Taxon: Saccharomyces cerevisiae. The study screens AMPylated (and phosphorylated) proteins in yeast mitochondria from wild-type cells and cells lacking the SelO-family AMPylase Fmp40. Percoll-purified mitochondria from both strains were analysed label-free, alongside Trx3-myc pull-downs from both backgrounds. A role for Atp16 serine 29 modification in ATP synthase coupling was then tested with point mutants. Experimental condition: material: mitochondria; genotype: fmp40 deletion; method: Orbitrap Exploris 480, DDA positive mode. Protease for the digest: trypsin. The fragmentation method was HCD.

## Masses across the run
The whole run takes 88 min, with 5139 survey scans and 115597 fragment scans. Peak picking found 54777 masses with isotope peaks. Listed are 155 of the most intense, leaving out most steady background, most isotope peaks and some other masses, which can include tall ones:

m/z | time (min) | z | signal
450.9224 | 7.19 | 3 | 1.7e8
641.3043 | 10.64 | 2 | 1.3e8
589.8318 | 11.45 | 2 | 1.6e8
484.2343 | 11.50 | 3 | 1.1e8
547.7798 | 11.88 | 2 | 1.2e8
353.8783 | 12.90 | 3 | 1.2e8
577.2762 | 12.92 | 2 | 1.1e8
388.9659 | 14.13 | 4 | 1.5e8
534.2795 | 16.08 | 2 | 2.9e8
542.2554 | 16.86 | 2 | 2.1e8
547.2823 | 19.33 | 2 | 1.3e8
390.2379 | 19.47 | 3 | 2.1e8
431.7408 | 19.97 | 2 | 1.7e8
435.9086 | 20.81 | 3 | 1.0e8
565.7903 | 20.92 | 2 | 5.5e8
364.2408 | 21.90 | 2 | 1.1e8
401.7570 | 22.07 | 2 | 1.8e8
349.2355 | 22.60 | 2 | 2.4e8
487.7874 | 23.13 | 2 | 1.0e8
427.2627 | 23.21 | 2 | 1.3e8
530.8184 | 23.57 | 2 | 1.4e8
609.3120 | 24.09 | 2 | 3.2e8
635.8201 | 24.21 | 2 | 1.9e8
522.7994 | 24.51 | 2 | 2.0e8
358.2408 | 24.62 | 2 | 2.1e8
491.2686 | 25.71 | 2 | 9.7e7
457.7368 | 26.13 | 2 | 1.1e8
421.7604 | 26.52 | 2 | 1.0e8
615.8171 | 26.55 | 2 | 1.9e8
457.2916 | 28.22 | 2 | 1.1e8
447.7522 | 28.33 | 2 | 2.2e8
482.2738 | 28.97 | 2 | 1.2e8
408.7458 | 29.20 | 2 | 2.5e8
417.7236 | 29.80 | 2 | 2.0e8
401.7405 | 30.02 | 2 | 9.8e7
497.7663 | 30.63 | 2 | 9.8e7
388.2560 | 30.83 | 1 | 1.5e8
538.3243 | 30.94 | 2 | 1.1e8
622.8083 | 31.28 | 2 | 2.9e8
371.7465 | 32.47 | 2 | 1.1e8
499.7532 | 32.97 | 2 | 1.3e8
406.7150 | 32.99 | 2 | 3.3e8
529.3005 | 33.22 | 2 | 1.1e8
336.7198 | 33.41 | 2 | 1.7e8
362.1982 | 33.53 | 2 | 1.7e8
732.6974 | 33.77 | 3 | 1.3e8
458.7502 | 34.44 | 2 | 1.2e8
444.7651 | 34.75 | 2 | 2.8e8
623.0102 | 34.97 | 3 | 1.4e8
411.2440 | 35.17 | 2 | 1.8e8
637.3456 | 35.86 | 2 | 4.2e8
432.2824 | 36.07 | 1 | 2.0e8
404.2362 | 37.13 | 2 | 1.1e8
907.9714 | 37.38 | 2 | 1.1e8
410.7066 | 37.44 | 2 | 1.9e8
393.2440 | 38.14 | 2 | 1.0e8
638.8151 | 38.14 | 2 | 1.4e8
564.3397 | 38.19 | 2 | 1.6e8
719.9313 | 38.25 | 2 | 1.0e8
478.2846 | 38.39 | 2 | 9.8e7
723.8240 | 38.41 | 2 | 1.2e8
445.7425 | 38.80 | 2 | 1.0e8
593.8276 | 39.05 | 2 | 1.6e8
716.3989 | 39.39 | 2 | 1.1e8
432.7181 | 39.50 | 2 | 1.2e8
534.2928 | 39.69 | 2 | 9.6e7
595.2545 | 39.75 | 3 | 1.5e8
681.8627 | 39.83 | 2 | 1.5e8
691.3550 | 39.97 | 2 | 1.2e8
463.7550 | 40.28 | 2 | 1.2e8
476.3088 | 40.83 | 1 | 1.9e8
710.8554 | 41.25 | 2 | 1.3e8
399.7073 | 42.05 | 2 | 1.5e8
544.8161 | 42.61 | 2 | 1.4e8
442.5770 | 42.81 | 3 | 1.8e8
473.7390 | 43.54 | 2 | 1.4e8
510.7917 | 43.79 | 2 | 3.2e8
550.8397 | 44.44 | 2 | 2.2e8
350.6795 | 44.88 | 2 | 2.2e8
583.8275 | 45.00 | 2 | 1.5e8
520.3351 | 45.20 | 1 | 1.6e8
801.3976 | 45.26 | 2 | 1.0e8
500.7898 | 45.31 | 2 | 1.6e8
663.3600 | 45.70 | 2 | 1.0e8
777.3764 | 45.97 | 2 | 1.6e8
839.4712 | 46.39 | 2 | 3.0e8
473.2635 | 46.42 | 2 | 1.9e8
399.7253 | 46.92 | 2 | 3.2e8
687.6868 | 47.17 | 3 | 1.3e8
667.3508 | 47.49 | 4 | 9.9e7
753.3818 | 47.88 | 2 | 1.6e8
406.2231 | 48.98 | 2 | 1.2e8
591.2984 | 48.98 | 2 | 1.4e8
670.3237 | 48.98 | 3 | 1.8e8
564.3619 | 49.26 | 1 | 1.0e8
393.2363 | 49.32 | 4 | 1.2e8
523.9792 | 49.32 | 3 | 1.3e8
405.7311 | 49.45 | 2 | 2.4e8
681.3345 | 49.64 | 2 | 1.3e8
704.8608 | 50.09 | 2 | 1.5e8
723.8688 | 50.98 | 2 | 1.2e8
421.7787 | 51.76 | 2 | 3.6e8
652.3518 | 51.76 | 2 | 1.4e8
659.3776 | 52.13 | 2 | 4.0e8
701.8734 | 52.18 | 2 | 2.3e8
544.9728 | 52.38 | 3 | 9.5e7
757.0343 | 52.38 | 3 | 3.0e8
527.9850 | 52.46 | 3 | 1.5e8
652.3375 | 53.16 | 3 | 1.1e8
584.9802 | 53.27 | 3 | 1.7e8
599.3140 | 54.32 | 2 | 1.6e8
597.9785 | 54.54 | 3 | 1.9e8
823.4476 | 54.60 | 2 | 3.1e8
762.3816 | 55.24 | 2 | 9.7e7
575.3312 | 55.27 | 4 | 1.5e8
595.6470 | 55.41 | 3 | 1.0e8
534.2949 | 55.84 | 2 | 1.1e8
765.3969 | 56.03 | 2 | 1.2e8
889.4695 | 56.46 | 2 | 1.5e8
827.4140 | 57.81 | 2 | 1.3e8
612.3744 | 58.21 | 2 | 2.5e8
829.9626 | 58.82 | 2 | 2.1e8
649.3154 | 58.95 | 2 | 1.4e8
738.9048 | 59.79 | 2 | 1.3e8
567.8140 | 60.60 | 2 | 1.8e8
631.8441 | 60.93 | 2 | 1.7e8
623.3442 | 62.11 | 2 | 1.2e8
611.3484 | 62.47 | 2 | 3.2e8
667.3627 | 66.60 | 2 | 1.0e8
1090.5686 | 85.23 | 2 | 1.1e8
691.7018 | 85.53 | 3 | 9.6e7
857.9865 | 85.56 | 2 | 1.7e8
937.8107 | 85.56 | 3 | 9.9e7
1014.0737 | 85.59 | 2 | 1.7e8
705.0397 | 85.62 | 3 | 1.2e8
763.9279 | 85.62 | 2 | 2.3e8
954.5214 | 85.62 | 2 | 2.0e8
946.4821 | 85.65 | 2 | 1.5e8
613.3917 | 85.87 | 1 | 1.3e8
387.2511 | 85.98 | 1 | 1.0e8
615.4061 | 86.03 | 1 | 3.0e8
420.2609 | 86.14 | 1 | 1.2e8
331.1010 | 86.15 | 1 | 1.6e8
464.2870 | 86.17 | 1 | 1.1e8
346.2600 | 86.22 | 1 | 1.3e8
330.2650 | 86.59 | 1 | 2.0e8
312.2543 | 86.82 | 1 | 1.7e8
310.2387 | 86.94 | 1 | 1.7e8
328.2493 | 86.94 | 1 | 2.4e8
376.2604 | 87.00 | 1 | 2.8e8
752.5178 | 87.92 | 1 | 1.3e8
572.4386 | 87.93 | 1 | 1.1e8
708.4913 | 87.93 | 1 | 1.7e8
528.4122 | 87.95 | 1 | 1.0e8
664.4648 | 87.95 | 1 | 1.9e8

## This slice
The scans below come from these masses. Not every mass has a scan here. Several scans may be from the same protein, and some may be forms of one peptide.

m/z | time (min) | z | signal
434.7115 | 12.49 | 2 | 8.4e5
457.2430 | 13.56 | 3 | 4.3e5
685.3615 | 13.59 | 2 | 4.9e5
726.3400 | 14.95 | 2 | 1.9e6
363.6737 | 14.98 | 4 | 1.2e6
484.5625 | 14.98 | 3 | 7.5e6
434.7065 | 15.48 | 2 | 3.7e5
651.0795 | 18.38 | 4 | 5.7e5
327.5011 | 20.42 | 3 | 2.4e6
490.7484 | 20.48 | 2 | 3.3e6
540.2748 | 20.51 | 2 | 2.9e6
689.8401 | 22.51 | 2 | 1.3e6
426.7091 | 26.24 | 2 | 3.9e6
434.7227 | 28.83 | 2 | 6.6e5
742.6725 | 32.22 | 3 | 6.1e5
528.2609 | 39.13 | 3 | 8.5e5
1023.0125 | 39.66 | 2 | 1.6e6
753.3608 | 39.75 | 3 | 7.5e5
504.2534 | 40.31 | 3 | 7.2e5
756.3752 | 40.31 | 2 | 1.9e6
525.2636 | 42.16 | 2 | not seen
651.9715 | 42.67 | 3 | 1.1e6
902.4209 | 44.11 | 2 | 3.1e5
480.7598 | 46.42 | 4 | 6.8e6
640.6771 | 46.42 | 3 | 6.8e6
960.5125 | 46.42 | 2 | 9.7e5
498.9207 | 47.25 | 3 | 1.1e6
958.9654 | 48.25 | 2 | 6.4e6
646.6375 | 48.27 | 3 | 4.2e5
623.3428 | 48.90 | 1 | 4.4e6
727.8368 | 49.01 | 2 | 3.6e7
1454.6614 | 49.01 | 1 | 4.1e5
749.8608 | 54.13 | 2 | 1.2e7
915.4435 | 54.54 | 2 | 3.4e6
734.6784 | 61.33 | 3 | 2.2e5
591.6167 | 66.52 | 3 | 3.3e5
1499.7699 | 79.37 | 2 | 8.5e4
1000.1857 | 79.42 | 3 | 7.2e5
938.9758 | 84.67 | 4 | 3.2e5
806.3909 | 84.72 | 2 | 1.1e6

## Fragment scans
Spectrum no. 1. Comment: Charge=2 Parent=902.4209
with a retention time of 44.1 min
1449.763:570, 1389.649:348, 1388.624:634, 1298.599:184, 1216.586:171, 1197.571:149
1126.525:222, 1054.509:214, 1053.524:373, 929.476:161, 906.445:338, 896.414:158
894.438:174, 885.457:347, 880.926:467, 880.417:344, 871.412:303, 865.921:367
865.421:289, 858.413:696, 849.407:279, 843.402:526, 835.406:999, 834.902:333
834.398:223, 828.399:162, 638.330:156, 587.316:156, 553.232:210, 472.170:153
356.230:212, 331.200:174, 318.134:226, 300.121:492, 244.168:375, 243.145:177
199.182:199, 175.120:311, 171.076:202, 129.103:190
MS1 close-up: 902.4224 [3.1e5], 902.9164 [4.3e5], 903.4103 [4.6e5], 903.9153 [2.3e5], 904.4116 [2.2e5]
Peptide: VTSM(ox)ATAMVTELGM(ox)SDK 85%
Peak identities: 553.23 -> y5, 896.41 -> y8, 1126.53 -> y10, 1197.57 -> y11, 1298.60 -> y12, 129.10 -> y1-H2O

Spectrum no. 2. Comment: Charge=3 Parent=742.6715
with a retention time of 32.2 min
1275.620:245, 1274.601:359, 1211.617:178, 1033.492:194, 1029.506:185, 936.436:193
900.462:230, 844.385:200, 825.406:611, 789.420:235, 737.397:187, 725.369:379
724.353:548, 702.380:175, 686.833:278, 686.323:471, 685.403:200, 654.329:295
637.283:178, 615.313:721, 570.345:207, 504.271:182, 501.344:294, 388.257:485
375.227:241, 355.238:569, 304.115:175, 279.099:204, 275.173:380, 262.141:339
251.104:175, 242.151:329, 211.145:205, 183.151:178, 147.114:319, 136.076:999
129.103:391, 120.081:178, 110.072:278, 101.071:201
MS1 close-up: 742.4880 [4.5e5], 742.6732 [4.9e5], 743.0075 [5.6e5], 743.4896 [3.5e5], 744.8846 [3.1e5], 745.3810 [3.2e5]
Peptide: YDLSHVESNNNQTGYEIDK 99%
Peak identities: 147.11 -> y1, 262.14 -> y2, 375.23 -> y3, 504.27 -> y4, 724.35 -> y6, 825.41 -> y7, 279.10 -> b2, 844.39 -> b7, 637.28 -> b11 2+, 129.10 -> y1-H2O, 936.44 -> y8-NH3, 251.10 -> a2, 101.07 -> immonium Q, 110.07 -> immonium H, 136.08 -> immonium Y

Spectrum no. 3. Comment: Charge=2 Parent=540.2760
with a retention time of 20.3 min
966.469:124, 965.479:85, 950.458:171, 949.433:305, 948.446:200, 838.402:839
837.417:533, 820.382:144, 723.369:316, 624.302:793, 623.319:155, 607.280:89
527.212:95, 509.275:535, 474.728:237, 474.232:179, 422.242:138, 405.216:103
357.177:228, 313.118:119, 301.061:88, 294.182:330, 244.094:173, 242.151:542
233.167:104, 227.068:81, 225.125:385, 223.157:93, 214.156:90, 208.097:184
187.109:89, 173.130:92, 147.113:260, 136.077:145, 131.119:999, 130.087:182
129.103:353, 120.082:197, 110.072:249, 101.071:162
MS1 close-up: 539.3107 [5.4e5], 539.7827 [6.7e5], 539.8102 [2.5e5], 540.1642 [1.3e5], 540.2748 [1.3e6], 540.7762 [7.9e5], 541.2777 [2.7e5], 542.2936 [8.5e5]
Peptide: LQDVN(deam)SQFK 98%
Peak identities: 147.11 -> y1, 294.18 -> y2, 422.24 -> y3, 509.28 -> y4, 624.30 -> y5, 723.37 -> y6, 838.40 -> y7, 242.15 -> b2, 357.18 -> b3, 129.10 -> y1-H2O, 130.09 -> y1-NH3, 405.22 -> y3-NH3, 607.28 -> y5-NH3, 820.38 -> y7-H2O, 948.45 -> y8-H2O, 949.43 -> y8-NH3, 474.73 -> y8-H2O 2+, 225.13 -> b2-NH3, 214.16 -> a2, 244.09 -> internal-QD, 101.07 -> immonium Q, 120.08 -> immonium F

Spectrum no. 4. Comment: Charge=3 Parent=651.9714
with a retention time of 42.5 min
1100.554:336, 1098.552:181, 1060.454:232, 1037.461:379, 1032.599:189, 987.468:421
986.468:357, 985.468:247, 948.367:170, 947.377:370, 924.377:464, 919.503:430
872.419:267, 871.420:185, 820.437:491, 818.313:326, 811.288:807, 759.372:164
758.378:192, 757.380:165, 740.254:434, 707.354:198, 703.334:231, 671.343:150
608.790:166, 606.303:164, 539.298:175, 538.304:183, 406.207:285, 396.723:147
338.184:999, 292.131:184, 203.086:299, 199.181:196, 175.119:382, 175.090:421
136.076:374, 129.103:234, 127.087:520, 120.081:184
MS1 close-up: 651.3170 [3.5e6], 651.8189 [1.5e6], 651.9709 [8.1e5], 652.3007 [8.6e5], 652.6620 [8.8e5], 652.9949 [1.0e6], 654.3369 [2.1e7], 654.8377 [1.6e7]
Peptide: unassigned

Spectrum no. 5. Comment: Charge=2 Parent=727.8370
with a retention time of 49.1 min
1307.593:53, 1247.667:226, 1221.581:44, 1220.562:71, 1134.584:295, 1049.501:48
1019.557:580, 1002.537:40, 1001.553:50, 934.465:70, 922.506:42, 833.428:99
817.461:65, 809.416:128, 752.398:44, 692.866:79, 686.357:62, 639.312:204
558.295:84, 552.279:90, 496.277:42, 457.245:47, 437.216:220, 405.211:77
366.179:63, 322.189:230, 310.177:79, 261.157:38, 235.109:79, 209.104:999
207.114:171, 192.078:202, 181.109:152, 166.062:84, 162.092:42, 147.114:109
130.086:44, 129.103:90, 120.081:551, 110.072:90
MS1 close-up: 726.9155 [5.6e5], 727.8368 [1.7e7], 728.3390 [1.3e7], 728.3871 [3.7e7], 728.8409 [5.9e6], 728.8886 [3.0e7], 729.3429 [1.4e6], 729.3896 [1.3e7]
Peptide: FSGNDTFQTFYK 99%
Peak identities: 147.11 -> y1, 310.18 -> y2, 457.25 -> y3, 558.30 -> y4, 686.36 -> y5, 833.43 -> y6, 934.47 -> y7, 1049.50 -> y8, 1220.56 -> y10, 1307.59 -> y11, 235.11 -> b2, 129.10 -> y1-H2O, 130.09 -> y1-NH3, 207.11 -> a2, 120.08 -> immonium F
Probable second peptide in the scan: AHIDPLGISFGSNK/2 at m/z 728.39, with 209.10 -> b2, 261.16 -> y2, 322.19 -> b3, 405.21 -> y4, 437.22 -> b4, 552.28 -> y5, 639.31 -> y6, 752.40 -> y7, 809.42 -> y8, 817.46 -> b8, 922.51 -> y9, 1019.56 -> y10, 1134.58 -> y11, 1247.67 -> y12

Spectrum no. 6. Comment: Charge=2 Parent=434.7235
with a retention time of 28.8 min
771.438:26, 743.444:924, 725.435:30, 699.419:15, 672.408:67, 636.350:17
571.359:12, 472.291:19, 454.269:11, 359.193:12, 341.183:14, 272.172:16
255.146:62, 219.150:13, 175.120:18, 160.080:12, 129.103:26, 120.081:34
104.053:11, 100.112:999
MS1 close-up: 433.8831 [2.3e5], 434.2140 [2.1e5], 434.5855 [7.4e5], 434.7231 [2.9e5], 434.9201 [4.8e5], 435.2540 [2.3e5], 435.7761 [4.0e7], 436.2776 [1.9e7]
Peptide: MTTVFGGR 90%
Peak identities: 175.12 -> y1, 636.35 -> y6, 104.05 -> immonium M, 120.08 -> immonium F

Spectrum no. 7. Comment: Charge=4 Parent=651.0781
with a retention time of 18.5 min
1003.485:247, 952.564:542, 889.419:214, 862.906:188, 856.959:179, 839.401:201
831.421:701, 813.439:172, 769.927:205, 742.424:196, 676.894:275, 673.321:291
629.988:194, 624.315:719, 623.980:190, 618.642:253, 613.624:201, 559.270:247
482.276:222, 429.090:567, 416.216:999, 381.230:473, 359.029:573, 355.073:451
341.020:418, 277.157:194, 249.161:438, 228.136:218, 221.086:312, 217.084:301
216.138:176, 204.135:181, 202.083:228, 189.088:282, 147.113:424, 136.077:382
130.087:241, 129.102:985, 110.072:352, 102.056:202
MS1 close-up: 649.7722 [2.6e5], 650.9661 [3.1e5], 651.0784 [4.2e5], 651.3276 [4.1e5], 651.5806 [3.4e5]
Peptide: SEKDVNTDSSGEGQSKPIFITPHK 99%
Peak identities: 147.11 -> y1, 381.23 -> y3, 482.28 -> y4, 742.42 -> y6, 952.56 -> y8, 676.89 -> y12 2+, 769.93 -> y14 2+, 813.44 -> y15 2+, 856.96 -> y16 2+, 217.08 -> b2, 559.27 -> b5, 673.32 -> b6, 129.10 -> y1-H2O, 130.09 -> y1-NH3, 189.09 -> a2, 102.06 -> immonium E, 110.07 -> immonium H

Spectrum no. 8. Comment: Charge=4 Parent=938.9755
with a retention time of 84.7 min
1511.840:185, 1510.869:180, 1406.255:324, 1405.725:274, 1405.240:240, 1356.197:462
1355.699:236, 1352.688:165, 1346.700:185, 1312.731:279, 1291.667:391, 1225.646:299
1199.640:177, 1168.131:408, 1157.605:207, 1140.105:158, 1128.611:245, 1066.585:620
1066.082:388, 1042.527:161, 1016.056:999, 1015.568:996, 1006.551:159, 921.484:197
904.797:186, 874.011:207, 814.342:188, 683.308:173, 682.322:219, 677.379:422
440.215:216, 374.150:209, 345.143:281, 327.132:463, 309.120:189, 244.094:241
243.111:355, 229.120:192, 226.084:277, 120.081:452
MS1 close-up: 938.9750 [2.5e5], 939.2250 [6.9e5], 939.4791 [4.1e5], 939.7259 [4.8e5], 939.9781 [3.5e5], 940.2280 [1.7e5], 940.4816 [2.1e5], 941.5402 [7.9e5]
Peptide: ENTLNQMLVEMDGFTPADHVVVLAGTNRPDILDK 90%
Peak identities: 1128.61 -> y10, 1199.64 -> y11, 1312.73 -> y12, 1510.87 -> y14, 874.01 -> y16 2+, 1015.57 -> y19 2+, 677.38 -> y19 3+, 1066.08 -> y20 2+, 1168.13 -> y22 2+, 1225.65 -> y23 2+, 1355.70 -> y25 2+, 1405.24 -> y26 2+, 244.09 -> b2, 345.14 -> b3, 1006.55 -> y19-H2O 2+, 1346.70 -> y25-H2O 2+, 226.08 -> b2-H2O, 327.13 -> b3-H2O, 440.22 -> b4-H2O, 682.32 -> b6-H2O, 683.31 -> b6-NH3, 814.34 -> b7-NH3, 229.12 -> internal-VE, 243.11 -> internal-NQ, 374.15 -> internal-NQM, 120.08 -> immonium F, 1066.59 -> y20 2+ 13C, 1356.20 -> y25 2+ 13C

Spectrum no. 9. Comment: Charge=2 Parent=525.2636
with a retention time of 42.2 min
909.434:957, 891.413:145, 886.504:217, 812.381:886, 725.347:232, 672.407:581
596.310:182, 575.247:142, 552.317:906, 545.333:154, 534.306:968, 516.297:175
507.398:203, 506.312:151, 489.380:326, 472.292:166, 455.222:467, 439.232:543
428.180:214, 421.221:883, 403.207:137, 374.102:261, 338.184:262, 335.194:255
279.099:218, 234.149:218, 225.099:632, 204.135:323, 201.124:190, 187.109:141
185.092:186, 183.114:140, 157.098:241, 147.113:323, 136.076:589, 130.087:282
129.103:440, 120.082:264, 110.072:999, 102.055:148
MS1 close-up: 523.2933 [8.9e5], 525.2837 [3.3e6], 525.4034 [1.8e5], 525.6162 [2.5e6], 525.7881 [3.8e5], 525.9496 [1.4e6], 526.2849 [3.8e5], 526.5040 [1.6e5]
Peptide: EDM(ox)IDLLGK 90%
Peak identities: 147.11 -> y1, 204.14 -> y2, 545.33 -> y5, 129.10 -> y1-H2O, 130.09 -> y1-NH3, 187.11 -> y2-NH3, 374.10 -> b3-H2O, 102.06 -> a1

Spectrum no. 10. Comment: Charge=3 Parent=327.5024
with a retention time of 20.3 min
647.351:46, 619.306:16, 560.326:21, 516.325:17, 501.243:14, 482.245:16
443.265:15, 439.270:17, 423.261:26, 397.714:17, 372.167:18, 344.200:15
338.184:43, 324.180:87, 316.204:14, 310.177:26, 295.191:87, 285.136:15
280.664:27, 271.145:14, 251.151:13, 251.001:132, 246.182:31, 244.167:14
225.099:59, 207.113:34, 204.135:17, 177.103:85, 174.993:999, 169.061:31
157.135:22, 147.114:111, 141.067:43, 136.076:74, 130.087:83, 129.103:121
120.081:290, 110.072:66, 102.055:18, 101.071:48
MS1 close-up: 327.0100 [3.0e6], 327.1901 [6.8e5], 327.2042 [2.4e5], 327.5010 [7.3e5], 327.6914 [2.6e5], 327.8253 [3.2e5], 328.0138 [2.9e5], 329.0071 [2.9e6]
Peptide: EGFSHLYK 99%
Peak identities: 147.11 -> y1, 310.18 -> y2, 423.26 -> y3, 560.33 -> y4, 280.66 -> y4 2+, 647.35 -> y5, 324.18 -> y5 2+, 397.71 -> y6 2+, 129.10 -> y1-H2O, 130.09 -> y1-NH3, 169.06 -> b2-H2O, 102.06 -> a1, 338.18 -> internal-SHL, 372.17 -> internal-FSH, 501.24 -> internal-SHLY, 110.07 -> immonium H, 120.08 -> immonium F, 136.08 -> immonium Y

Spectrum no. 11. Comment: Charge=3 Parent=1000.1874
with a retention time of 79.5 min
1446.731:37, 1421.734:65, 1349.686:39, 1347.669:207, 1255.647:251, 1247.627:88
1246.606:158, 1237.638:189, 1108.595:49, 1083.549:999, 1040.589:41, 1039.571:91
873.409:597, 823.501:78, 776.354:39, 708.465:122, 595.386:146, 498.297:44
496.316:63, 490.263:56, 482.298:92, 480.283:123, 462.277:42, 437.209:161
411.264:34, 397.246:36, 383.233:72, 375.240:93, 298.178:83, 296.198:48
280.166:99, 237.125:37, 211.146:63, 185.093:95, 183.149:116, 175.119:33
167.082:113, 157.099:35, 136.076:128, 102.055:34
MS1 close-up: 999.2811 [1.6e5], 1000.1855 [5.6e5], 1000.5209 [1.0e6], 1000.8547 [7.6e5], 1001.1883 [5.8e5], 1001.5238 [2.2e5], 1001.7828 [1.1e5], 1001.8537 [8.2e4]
Peptide: VPTIAIIDTDSEPSLVTYPIPGNDDSLR 99%
Peak identities: 175.12 -> y1, 375.24 -> y3, 490.26 -> y4, 776.35 -> y7, 873.41 -> y8, 437.21 -> y8 2+, 1083.55 -> y10, 1246.61 -> y11, 1347.67 -> y12, 1446.73 -> y13, 298.18 -> b3, 411.26 -> b4, 482.30 -> b5, 595.39 -> b6, 708.47 -> b7, 823.50 -> b8, 1039.57 -> b10, 1255.65 -> b12, 237.13 -> y4-NH3 2+, 280.17 -> b3-H2O, 1108.60 -> b11-H2O, 1237.64 -> b12-H2O, 1421.73 -> b14-H2O, 157.10 -> internal-PS-CO, 167.08 -> internal-PS-H2O, 183.15 -> internal-PI-CO, 185.09 -> internal-PS, 211.15 -> internal-PI, 383.23 -> internal-PTIA, 397.25 -> internal-PSLV, 496.32 -> internal-PTIAI, 498.30 -> internal-PSLVT, 102.06 -> immonium E, 136.08 -> immonium Y

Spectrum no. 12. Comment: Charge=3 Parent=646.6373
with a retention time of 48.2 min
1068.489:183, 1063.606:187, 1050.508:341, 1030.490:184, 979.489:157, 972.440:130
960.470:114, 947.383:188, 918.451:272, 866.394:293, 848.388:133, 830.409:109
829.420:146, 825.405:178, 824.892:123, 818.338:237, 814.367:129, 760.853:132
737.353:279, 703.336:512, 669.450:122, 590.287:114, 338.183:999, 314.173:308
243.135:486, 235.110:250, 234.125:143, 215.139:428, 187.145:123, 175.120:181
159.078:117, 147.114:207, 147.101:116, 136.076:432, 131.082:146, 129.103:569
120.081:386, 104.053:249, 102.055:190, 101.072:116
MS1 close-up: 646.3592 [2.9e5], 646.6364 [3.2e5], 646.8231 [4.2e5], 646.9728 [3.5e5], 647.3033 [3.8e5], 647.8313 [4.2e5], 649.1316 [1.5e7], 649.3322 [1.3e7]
Peptide: GTMKDPIIIESYDDYR plus a sodium ion in place of a proton (+21.982 Da), site not determined 40%
Peak identities: 175.12 -> y1, 338.18 -> y2, 818.34 -> y6, 703.34 -> y11 2+, 760.85 -> y12 2+, 159.08 -> b2, 131.08 -> a2, 104.05 -> immonium M, 136.08 -> immonium Y

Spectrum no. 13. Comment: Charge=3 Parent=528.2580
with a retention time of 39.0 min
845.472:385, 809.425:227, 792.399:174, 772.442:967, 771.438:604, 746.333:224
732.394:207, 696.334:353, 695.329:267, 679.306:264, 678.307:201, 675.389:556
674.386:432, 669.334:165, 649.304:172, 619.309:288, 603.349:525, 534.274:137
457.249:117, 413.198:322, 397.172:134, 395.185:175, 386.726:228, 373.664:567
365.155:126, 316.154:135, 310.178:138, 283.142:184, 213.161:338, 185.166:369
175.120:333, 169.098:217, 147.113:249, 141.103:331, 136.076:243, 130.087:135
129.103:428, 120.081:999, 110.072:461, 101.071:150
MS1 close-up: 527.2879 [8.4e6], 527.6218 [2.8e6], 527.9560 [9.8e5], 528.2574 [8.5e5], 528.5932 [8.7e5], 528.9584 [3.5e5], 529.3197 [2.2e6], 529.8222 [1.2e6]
Relative to scan 5, this peptide measures about 128.09 Da heavier. Shared peaks include scan 5's y1, y2 and y3.
Peptide: KFSGNDTFQTFYK 90%
Peak identities: 147.11 -> y1, 310.18 -> y2, 457.25 -> y3, 534.27 -> b5, 649.30 -> b6, 129.10 -> y1-H2O, 130.09 -> y1-NH3, 669.33 -> y5-NH3, 316.15 -> b6-H2O 2+, 101.07 -> immonium Q, 120.08 -> immonium F, 136.08 -> immonium Y

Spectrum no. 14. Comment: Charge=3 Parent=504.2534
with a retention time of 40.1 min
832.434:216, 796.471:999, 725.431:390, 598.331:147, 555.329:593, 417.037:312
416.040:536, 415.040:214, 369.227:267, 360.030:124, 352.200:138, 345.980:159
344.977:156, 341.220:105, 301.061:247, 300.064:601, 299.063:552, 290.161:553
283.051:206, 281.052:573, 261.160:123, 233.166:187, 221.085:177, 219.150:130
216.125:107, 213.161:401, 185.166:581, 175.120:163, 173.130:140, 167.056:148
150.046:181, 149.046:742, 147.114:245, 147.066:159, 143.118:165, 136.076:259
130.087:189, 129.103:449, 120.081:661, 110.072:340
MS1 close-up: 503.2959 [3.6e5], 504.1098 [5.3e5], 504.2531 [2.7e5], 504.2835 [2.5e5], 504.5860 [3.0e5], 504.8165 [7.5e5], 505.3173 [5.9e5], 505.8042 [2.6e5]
Peptide: M(ox)DGIFVAYHNISK 90%
Peak identities: 147.11 -> y1, 598.33 -> y5, 832.43 -> y7, 129.10 -> y1-H2O, 130.09 -> y1-NH3, 110.07 -> immonium H, 120.08 -> immonium F, 136.08 -> immonium Y
Probable second peptide in the scan: VLAGISVPPR/2 at m/z 504.82, with 175.12 -> y1, 213.16 -> b2, 341.22 -> b4, 369.23 -> y3, 555.33 -> y5, 725.43 -> y7, 796.47 -> y8

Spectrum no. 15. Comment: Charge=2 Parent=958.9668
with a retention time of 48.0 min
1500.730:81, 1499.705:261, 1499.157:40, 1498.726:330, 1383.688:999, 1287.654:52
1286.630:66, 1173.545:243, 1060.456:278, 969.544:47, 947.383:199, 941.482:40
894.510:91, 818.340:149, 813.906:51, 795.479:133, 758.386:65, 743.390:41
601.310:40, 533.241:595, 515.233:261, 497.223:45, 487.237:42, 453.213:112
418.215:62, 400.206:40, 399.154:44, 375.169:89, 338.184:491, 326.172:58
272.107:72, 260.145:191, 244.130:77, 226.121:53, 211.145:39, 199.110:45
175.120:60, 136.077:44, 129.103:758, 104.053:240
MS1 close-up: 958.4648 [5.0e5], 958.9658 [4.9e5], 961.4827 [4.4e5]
Peptide: GTMKDPIIIESYDDYR selected as M+1 99%
Peak identities: 175.12 -> y1, 338.18 -> y2, 453.21 -> y3, 818.34 -> y6, 947.38 -> y7, 1060.46 -> y8, 1173.55 -> y9, 1286.63 -> y10, 1383.69 -> y11, 1498.73 -> y12, 813.91 -> y13 2+, 418.22 -> b4, 533.24 -> b5, 743.39 -> b7, 969.54 -> b9, 272.11 -> b3-H2O, 400.21 -> b4-H2O, 515.23 -> b5-H2O, 211.15 -> internal-PI, 244.13 -> internal-KD, 260.15 -> internal-MK, 326.17 -> internal-DPI, 375.17 -> internal-MKD, 104.05 -> immonium M, 136.08 -> immonium Y

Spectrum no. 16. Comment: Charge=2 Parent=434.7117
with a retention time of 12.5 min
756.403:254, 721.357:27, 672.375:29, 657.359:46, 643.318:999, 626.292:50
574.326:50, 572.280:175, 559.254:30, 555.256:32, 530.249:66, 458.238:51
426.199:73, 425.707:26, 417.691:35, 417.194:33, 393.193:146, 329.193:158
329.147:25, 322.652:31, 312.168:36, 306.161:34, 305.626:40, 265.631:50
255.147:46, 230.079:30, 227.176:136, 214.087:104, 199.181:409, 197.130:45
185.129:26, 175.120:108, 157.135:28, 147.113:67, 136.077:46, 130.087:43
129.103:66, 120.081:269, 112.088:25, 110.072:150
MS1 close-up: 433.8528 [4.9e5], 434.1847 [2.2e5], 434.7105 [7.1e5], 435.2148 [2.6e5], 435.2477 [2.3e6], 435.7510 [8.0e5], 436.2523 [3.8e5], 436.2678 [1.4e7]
Peptide: (pyro)-QLNHSMR 99%
Peak identities: 175.12 -> y1, 306.16 -> y2, 393.19 -> y3, 530.25 -> y4, 265.63 -> y4 2+, 322.65 -> y5 2+, 626.29 -> y5-H2O, 197.13 -> a2, 425.71 -> p-H2O 2+, 426.20 -> p-NH3 2+, 110.07 -> immonium H, 112.09 -> immonium R-NH3
Probable second peptide in the scan: LLANEGPR/2 at m/z 435.25, with 227.18 -> b2, 329.19 -> y3, 458.24 -> y4, 572.28 -> y5, 643.32 -> y6, 756.40 -> y7

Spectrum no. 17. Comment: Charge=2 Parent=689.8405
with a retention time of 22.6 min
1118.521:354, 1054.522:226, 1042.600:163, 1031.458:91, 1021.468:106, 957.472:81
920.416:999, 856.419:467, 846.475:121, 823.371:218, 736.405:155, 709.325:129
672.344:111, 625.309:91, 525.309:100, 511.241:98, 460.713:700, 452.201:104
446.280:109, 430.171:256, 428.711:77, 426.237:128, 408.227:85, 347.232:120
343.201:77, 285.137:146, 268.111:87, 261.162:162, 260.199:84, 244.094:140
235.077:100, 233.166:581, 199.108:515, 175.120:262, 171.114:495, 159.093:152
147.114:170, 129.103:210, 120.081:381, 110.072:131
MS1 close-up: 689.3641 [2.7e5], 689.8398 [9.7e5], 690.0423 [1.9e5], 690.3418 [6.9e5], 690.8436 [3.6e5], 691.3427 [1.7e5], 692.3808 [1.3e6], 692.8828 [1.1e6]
Peptide: IFPTPNGEM(ox)TQK 99%
Peak identities: 147.11 -> y1, 709.33 -> y6, 823.37 -> y7, 920.42 -> y8, 460.71 -> y8 2+, 1021.47 -> y9, 511.24 -> y9 2+, 1118.52 -> y10, 261.16 -> b2, 856.42 -> b8, 129.10 -> y1-H2O, 428.71 -> y8-CH4SO 2+, 452.20 -> y8-NH3 2+, 957.47 -> y9-CH4SO, 1054.52 -> y10-CH4SO, 233.17 -> a2, 171.11 -> internal-PT-CO, 199.11 -> internal-PT, 120.08 -> immonium F

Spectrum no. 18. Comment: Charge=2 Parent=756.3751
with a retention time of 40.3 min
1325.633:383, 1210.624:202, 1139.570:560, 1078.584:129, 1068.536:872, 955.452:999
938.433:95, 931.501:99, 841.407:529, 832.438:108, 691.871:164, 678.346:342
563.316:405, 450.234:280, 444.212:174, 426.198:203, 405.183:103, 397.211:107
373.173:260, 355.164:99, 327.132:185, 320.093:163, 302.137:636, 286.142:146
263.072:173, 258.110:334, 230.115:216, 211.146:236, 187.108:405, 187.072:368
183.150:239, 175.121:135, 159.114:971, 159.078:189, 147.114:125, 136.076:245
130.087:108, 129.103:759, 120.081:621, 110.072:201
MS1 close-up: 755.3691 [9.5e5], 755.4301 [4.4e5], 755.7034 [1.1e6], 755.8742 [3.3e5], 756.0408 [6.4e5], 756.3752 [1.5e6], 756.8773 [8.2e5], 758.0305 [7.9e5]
Peptide: M(ox)DGIFVAYHNISK selected as M+1 85%
Peak identities: 147.11 -> y1, 832.44 -> y7, 931.50 -> y8, 1078.58 -> y9, 263.07 -> b2, 320.09 -> b3, 129.10 -> y1-H2O, 130.09 -> y1-NH3, 110.07 -> immonium H, 120.08 -> immonium F, 136.08 -> immonium Y

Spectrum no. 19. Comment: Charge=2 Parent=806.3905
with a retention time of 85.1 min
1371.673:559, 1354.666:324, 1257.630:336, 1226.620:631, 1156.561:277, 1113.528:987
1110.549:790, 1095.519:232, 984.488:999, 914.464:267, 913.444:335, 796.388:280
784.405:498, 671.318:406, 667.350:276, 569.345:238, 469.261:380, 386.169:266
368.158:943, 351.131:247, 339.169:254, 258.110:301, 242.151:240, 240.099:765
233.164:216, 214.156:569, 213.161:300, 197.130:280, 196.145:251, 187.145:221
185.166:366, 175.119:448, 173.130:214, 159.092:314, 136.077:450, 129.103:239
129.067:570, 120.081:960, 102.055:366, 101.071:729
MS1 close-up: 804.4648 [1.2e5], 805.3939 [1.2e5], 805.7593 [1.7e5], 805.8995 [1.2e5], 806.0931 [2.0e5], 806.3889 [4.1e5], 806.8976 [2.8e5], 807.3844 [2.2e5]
Peptide: EQQLEAELSDFFR 99%
Peak identities: 175.12 -> y1, 469.26 -> y3, 671.32 -> y5, 784.41 -> y6, 913.44 -> y7, 984.49 -> y8, 1113.53 -> y9, 1226.62 -> y10, 1354.67 -> y11, 258.11 -> b2, 386.17 -> b3, 1095.52 -> y9-H2O, 240.10 -> b2-H2O, 368.16 -> b3-H2O, 102.06 -> a1, 214.16 -> internal-QL-CO, 242.15 -> internal-QL, 101.07 -> immonium Q, 120.08 -> immonium F

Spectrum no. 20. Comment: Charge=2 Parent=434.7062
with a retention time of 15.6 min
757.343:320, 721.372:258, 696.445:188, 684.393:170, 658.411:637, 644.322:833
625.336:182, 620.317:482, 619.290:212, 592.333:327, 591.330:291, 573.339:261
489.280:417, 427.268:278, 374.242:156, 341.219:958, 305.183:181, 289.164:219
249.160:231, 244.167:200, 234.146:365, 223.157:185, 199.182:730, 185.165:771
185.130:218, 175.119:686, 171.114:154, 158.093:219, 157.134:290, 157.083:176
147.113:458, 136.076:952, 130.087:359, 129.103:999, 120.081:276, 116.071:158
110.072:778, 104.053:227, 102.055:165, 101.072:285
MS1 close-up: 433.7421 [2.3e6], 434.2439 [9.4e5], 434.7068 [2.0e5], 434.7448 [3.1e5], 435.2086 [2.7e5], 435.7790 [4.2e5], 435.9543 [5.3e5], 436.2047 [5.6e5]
Peptide: M(ox)TMSLGGR 99%
Peak identities: 175.12 -> y1, 289.16 -> y3, 489.28 -> y5, 620.32 -> y6, 721.37 -> y7, 158.09 -> y1-NH3, 104.05 -> immonium M

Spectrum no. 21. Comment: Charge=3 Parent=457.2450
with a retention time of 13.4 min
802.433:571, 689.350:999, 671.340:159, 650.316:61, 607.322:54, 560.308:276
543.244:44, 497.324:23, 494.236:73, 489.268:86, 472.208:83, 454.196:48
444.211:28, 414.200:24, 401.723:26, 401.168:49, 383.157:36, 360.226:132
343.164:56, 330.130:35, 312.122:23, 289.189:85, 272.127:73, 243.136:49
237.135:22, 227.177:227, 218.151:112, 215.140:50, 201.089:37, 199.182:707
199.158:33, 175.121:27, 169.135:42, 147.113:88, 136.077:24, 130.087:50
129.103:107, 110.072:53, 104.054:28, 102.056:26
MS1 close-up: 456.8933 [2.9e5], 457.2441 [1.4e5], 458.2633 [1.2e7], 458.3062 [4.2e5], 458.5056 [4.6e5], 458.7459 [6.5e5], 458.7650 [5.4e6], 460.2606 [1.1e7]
Peptide: HVEQLLNSSNTK 90%
Peak identities: 147.11 -> y1, 650.32 -> y6, 237.14 -> b2, 494.24 -> b4, 607.32 -> b5, 129.10 -> y1-H2O, 130.09 -> y1-NH3, 102.06 -> immonium E, 110.07 -> immonium H

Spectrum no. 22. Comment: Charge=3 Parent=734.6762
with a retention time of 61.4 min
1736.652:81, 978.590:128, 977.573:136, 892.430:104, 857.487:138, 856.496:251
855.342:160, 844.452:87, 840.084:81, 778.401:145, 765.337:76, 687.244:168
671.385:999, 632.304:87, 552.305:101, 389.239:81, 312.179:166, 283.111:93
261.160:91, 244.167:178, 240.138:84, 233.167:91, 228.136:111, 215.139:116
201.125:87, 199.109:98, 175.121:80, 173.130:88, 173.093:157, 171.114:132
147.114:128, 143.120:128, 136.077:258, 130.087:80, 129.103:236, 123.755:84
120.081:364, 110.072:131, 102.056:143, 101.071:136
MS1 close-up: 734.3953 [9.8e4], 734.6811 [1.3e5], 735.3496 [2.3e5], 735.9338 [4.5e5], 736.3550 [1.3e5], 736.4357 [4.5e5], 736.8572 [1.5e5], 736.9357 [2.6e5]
Peptide: M(ox)YNFDPAVENINPEYLEK 90%
Peak identities: 147.11 -> y1, 389.24 -> y3, 552.31 -> y4, 778.40 -> y6, 892.43 -> y7, 687.24 -> b5, 855.34 -> b7, 129.10 -> y1-H2O, 130.09 -> y1-NH3, 283.11 -> a2, 102.06 -> immonium E, 120.08 -> immonium F, 136.08 -> immonium Y

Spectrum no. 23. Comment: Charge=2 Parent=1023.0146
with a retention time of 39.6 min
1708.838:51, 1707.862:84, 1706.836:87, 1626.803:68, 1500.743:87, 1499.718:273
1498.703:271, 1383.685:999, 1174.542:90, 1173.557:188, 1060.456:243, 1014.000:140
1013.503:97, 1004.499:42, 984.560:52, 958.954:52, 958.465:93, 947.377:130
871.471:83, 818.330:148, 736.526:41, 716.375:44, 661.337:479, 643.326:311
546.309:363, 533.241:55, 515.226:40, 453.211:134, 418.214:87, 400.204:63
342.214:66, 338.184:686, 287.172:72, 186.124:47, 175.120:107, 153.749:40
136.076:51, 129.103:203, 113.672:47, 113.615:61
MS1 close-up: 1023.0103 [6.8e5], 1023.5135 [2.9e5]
Peptide: KGTMKDPIIIESYDDYR selected as M+1 99%
Peak identities: 175.12 -> y1, 338.18 -> y2, 453.21 -> y3, 818.33 -> y6, 947.38 -> y7, 1060.46 -> y8, 1173.56 -> y9, 1383.69 -> y11, 1498.70 -> y12, 1626.80 -> y13, 958.47 -> y16 2+, 186.12 -> b2, 287.17 -> b3, 418.21 -> b4, 546.31 -> b5, 661.34 -> b6, 871.47 -> b8, 984.56 -> b9, 1706.84 -> b15, 400.20 -> b4-H2O, 643.33 -> b6-H2O, 1013.50 -> p-H2O 2+, 1014.00 -> p-NH3 2+, 136.08 -> immonium Y, 1499.72 -> y12 13C

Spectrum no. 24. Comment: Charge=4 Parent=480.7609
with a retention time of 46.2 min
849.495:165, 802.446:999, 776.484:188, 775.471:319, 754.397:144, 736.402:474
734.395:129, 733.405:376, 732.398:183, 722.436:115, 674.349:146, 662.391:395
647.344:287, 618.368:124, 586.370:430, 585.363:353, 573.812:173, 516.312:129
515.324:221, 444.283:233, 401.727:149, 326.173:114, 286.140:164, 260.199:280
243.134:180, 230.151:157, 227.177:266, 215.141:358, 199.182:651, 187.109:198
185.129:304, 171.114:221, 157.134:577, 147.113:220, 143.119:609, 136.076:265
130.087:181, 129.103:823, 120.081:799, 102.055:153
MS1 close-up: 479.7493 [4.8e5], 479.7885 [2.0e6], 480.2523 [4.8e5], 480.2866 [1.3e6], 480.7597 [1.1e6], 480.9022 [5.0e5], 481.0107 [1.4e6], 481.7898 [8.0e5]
Peptide: LEGIDVFDTKPLDSSRK 90%
Peak identities: 147.11 -> y1, 802.45 -> y7, 401.73 -> y7 2+, 573.81 -> y10 2+, 647.34 -> y11 2+, 754.40 -> y13 2+, 243.13 -> b2, 129.10 -> y1-H2O, 130.09 -> y1-NH3, 215.14 -> a2, 286.14 -> internal-GID, 326.17 -> internal-PLD, 102.06 -> immonium E, 120.08 -> immonium F
Probable second peptide in the scan: AIIFAPTVK/2 at m/z 480.30, with 185.13 -> b2, 444.28 -> y4, 515.32 -> y5, 662.39 -> y6, 775.47 -> y7

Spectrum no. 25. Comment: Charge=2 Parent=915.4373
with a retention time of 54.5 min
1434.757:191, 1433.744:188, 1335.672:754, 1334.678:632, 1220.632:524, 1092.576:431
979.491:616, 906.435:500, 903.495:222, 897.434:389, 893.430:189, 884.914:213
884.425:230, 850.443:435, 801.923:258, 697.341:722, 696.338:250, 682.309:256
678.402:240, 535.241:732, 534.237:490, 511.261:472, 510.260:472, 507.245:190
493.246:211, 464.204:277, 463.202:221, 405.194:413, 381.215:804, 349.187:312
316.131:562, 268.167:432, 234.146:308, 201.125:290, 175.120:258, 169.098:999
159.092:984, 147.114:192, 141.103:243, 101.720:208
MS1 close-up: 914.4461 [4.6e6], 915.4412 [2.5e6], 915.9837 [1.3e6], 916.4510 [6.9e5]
Peptide: LEGIDVFDTKPLDSSR with a calcium ion in place of two protons (+37.947 Da) (unlocalised) 40%
Peak identities: 175.12 -> y1, 349.19 -> y3, 464.20 -> y4, 903.50 -> y8, 906.44 -> p-H2O 2+

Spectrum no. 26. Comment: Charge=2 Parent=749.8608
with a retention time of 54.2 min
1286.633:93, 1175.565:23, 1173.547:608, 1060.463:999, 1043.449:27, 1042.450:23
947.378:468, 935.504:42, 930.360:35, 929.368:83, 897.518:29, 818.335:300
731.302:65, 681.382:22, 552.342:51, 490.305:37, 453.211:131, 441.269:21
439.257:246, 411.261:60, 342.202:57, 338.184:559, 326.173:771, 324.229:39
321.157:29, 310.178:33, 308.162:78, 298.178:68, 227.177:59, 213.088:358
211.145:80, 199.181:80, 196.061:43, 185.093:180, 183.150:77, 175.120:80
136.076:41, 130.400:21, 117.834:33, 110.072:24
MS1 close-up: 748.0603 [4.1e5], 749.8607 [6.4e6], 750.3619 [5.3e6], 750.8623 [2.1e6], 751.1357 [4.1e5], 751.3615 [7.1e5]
Peptide: DPIIIESYDDYR 99%
Peak identities: 175.12 -> y1, 338.18 -> y2, 453.21 -> y3, 731.30 -> y5, 818.34 -> y6, 947.38 -> y7, 1060.46 -> y8, 1173.55 -> y9, 1286.63 -> y10, 213.09 -> b2, 326.17 -> b3, 439.26 -> b4, 552.34 -> b5, 681.38 -> b6, 321.16 -> y2-NH3, 929.37 -> y7-H2O, 930.36 -> y7-NH3, 1042.45 -> y8-H2O, 308.16 -> b3-H2O, 185.09 -> a2, 298.18 -> a3, 411.26 -> a4, 183.15 -> internal-PI-CO, 199.18 -> internal-II-CO, 211.15 -> internal-PI, 227.18 -> internal-II, 324.23 -> internal-PII, 136.08 -> immonium Y, 1043.45 -> y8-H2O 13C

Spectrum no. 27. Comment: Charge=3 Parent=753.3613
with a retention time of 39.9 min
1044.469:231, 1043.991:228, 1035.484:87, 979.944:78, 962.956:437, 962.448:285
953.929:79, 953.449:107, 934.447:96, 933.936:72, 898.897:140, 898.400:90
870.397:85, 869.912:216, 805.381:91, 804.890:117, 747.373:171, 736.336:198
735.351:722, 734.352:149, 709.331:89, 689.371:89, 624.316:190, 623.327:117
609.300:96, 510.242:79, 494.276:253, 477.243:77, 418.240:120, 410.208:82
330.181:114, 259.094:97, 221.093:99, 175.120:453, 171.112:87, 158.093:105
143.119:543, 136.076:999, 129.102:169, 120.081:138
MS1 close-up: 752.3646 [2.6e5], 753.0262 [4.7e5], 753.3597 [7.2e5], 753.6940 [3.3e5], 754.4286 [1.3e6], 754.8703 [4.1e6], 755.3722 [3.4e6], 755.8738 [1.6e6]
Peptide: GIYGEEDYILHYDRDDRK selected as M+1 90%
Peak identities: 418.24 -> y3, 689.37 -> y5, 609.30 -> y9 2+, 747.37 -> y11 2+, 804.89 -> y12 2+, 933.94 -> y14 2+, 962.45 -> y15 2+, 1043.99 -> y16 2+, 171.11 -> b2, 129.10 -> y1-H2O, 953.45 -> y15-H2O 2+, 953.93 -> y15-NH3 2+, 1035.48 -> y16-NH3 2+, 143.12 -> a2, 221.09 -> internal-YG, 259.09 -> internal-EE, 136.08 -> immonium Y, 962.96 -> y15 2+ 13C

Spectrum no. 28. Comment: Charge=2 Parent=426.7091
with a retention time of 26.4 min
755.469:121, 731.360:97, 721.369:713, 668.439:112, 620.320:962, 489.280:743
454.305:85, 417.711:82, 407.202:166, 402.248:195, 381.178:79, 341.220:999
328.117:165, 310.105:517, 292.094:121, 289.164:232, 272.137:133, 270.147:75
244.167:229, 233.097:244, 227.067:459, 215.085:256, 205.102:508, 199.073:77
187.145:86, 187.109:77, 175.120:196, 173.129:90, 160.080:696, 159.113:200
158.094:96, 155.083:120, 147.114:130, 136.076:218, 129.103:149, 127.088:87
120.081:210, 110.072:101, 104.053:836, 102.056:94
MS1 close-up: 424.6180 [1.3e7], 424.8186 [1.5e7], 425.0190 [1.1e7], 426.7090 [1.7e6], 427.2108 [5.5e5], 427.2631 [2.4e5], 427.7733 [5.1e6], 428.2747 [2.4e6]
Against scan 20, the neutral mass is about 15.99 Da lighter. Shared peaks include that scan's y1, y3, y5, y6 and y7.
Peptide: MTMSLGGR 99%
Peak identities: 175.12 -> y1, 289.16 -> y3, 402.25 -> y4, 489.28 -> y5, 620.32 -> y6, 721.37 -> y7, 233.10 -> b2, 158.09 -> y1-NH3, 272.14 -> y3-NH3, 215.09 -> b2-H2O, 205.10 -> a2, 104.05 -> immonium M

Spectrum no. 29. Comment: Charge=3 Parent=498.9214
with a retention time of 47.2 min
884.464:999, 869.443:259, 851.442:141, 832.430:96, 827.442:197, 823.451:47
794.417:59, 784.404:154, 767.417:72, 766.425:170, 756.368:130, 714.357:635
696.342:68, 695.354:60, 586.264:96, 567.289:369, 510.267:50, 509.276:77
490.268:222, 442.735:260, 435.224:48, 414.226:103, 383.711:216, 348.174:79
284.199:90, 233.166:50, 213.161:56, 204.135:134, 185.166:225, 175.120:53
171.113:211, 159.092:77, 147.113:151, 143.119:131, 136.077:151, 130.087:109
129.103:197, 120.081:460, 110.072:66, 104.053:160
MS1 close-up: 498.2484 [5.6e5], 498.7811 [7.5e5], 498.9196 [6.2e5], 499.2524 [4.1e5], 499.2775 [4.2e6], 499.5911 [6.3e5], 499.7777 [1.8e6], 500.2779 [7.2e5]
Peptide: MDGIFVAYHNISK 60%
Peak identities: 147.11 -> y1, 832.43 -> y7, 129.10 -> y1-H2O, 130.09 -> y1-NH3, 104.05 -> immonium M, 110.07 -> immonium H, 120.08 -> immonium F, 136.08 -> immonium Y

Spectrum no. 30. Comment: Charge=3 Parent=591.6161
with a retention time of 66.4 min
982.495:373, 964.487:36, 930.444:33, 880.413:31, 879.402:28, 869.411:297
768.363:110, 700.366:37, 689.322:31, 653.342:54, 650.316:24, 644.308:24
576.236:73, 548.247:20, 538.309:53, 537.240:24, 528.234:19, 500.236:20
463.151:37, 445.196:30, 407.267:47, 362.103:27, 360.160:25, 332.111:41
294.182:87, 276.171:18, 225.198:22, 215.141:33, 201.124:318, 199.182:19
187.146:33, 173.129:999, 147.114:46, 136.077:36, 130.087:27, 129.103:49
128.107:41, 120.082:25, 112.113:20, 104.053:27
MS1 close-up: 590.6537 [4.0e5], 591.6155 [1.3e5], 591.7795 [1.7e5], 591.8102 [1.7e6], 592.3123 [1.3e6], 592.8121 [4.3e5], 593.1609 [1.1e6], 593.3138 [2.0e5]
Peptide: VTSMATAMVTELGMSDK selected as M+1 85%
Peak identities: 147.11 -> y1, 537.24 -> y5, 650.32 -> y6, 880.41 -> y8, 201.12 -> b2, 129.10 -> y1-H2O, 130.09 -> y1-NH3, 644.31 -> b7-H2O, 173.13 -> a2, 104.05 -> immonium M

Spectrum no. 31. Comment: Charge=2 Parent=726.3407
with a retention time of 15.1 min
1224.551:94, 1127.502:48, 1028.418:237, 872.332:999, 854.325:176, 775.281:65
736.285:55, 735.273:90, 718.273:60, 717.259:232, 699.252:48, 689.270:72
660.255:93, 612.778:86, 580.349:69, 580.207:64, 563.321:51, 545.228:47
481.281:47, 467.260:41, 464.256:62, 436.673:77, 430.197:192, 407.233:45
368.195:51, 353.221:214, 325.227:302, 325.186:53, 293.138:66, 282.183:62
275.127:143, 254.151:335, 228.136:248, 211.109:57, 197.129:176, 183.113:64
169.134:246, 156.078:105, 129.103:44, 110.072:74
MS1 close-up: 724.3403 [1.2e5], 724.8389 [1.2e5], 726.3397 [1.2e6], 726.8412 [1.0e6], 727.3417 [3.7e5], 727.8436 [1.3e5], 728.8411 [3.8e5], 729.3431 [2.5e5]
Peptide: LNPVGVPN(deam)DDHHH 98%
Peak identities: 156.08 -> y1, 293.14 -> y2, 430.20 -> y3, 545.23 -> y4, 660.26 -> y5, 775.28 -> y6, 872.33 -> y7, 436.67 -> y7 2+, 1028.42 -> y9, 1127.50 -> y10, 1224.55 -> y11, 612.78 -> y11 2+, 228.14 -> b2, 325.19 -> b3, 481.28 -> b5, 580.35 -> b6, 275.13 -> y2-H2O, 854.33 -> y7-H2O, 211.11 -> b2-NH3, 407.23 -> b4-NH3, 464.26 -> b5-NH3, 563.32 -> b6-NH3, 169.13 -> internal-PV-CO, 197.13 -> internal-PV, 254.15 -> internal-PVG, 353.22 -> internal-PVGV, 368.20 -> internal-NPVG, 580.21 -> internal-PN(deam)DDH, 717.26 -> internal-PN(deam)DDHH, 110.07 -> immonium H

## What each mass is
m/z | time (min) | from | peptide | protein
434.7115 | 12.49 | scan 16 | (pyro)-QLNHSMR | MRP4
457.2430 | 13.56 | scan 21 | HVEQLLNSSNTK | PET127
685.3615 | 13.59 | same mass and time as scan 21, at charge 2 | HVEQLLNSSNTK | PET127
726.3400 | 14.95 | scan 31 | LNPVGVPN(deam)DDHHH | COX4
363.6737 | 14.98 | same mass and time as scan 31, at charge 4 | LNPVGVPN(deam)DDHHH | COX4
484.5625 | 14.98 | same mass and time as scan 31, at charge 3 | LNPVGVPN(deam)DDHHH | COX4
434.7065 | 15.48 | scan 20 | M(ox)TMSLGGR | YTA12
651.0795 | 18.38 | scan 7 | SEKDVNTDSSGEGQSKPIFITPHK | PET127
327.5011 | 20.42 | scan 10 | EGFSHLYK | ODC1
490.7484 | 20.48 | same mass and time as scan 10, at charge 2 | EGFSHLYK | ODC1
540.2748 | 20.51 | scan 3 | LQDVN(deam)SQFK | ODC1
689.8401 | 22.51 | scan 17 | IFPTPNGEM(ox)TQK | ODC1
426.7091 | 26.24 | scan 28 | MTMSLGGR | YTA12
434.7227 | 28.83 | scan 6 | MTTVFGGR | YPL107W
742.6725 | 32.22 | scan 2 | YDLSHVESNNNQTGYEIDK | PET127
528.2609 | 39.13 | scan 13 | KFSGNDTFQTFYK | ODC1
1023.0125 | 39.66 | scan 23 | KGTMKDPIIIESYDDYR selected as M+1 | COX4
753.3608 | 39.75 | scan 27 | GIYGEEDYILHYDRDDRK selected as M+1 | PET127
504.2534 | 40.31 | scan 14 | M(ox)DGIFVAYHNISK | PET127
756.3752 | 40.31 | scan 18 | M(ox)DGIFVAYHNISK selected as M+1 | PET127
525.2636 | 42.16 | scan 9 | EDM(ox)IDLLGK | YTA12
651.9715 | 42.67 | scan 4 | unassigned | -
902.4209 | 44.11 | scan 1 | VTSM(ox)ATAMVTELGM(ox)SDK | YTA12
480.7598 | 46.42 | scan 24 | LEGIDVFDTKPLDSSRK | COX4
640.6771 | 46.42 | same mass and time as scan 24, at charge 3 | LEGIDVFDTKPLDSSRK | COX4
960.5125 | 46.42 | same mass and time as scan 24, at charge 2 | LEGIDVFDTKPLDSSRK | COX4
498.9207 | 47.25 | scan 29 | MDGIFVAYHNISK (uncertain) | PET127, if the peptide is right
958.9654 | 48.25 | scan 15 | GTMKDPIIIESYDDYR selected as M+1 | COX4
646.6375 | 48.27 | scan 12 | GTMKDPIIIESYDDYR, carrying a sodium ion in place of a proton (+21.982 Da) at an undetermined site (only a guess) | COX4, if the peptide is right
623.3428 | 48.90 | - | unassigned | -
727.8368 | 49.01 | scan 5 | FSGNDTFQTFYK | ODC1
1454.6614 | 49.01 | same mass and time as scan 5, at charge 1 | FSGNDTFQTFYK | ODC1
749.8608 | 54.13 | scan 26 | DPIIIESYDDYR | COX4
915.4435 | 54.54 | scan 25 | LEGIDVFDTKPLDSSR with a calcium ion in place of two protons (+37.947 Da); the site is not settled (only a guess) | COX4, if the peptide is right
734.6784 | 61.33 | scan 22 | M(ox)YNFDPAVENINPEYLEK | PET127
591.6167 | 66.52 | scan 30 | VTSMATAMVTELGMSDK selected as M+1 | YTA12
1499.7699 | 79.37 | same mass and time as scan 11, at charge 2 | VPTIAIIDTDSEPSLVTYPIPGNDDSLR | MRP4
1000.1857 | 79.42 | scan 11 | VPTIAIIDTDSEPSLVTYPIPGNDDSLR | MRP4
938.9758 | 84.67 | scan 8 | ENTLNQMLVEMDGFTPADHVVVLAGTNRPDILDK | YTA12
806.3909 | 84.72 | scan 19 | EQQLEAELSDFFR | MRP4

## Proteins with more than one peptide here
- Scans 1, 8, 9, 20, 28 and 30: 4 peptides of Mitochondrial inner membrane m-AAA protease component YTA12 (YTA12, P40341). These scans cover residues 469-502, 665-672, 693-709 and 777-785 of its 825 residues.
- Scans 2, 7, 14, 18, 21, 22 and 27: 6 peptides of Putative mitochondrial translation system component PET127 (PET127, P32606). These scans cover residues 205-222, 224-247, 402-420, 452-464, 501-518 and 541-552 of its 800 residues. Scan 29 may belong here too.
- Scans 3, 5, 10, 13 and 17: 5 peptides of Mitochondrial 2-oxodicarboxylate carrier 1 (ODC1, Q03028). These scans cover residues 75-82, 98-110, 112-123 and 150-158 of its 310 residues.
- Scans 11, 16 and 19: 3 peptides of Small ribosomal subunit protein uS2m (MRP4, P32902). These scans cover residues 86-98, 150-156 and 340-367 of its 394 residues.
- Scans 15, 23, 24, 26 and 31: 5 peptides of Cytochrome c oxidase subunit 4, mitochondrial (COX4, P04037). These scans cover residues 75-107 and 143-155 of its 155 residues. Scans 12 and 25 may belong here too.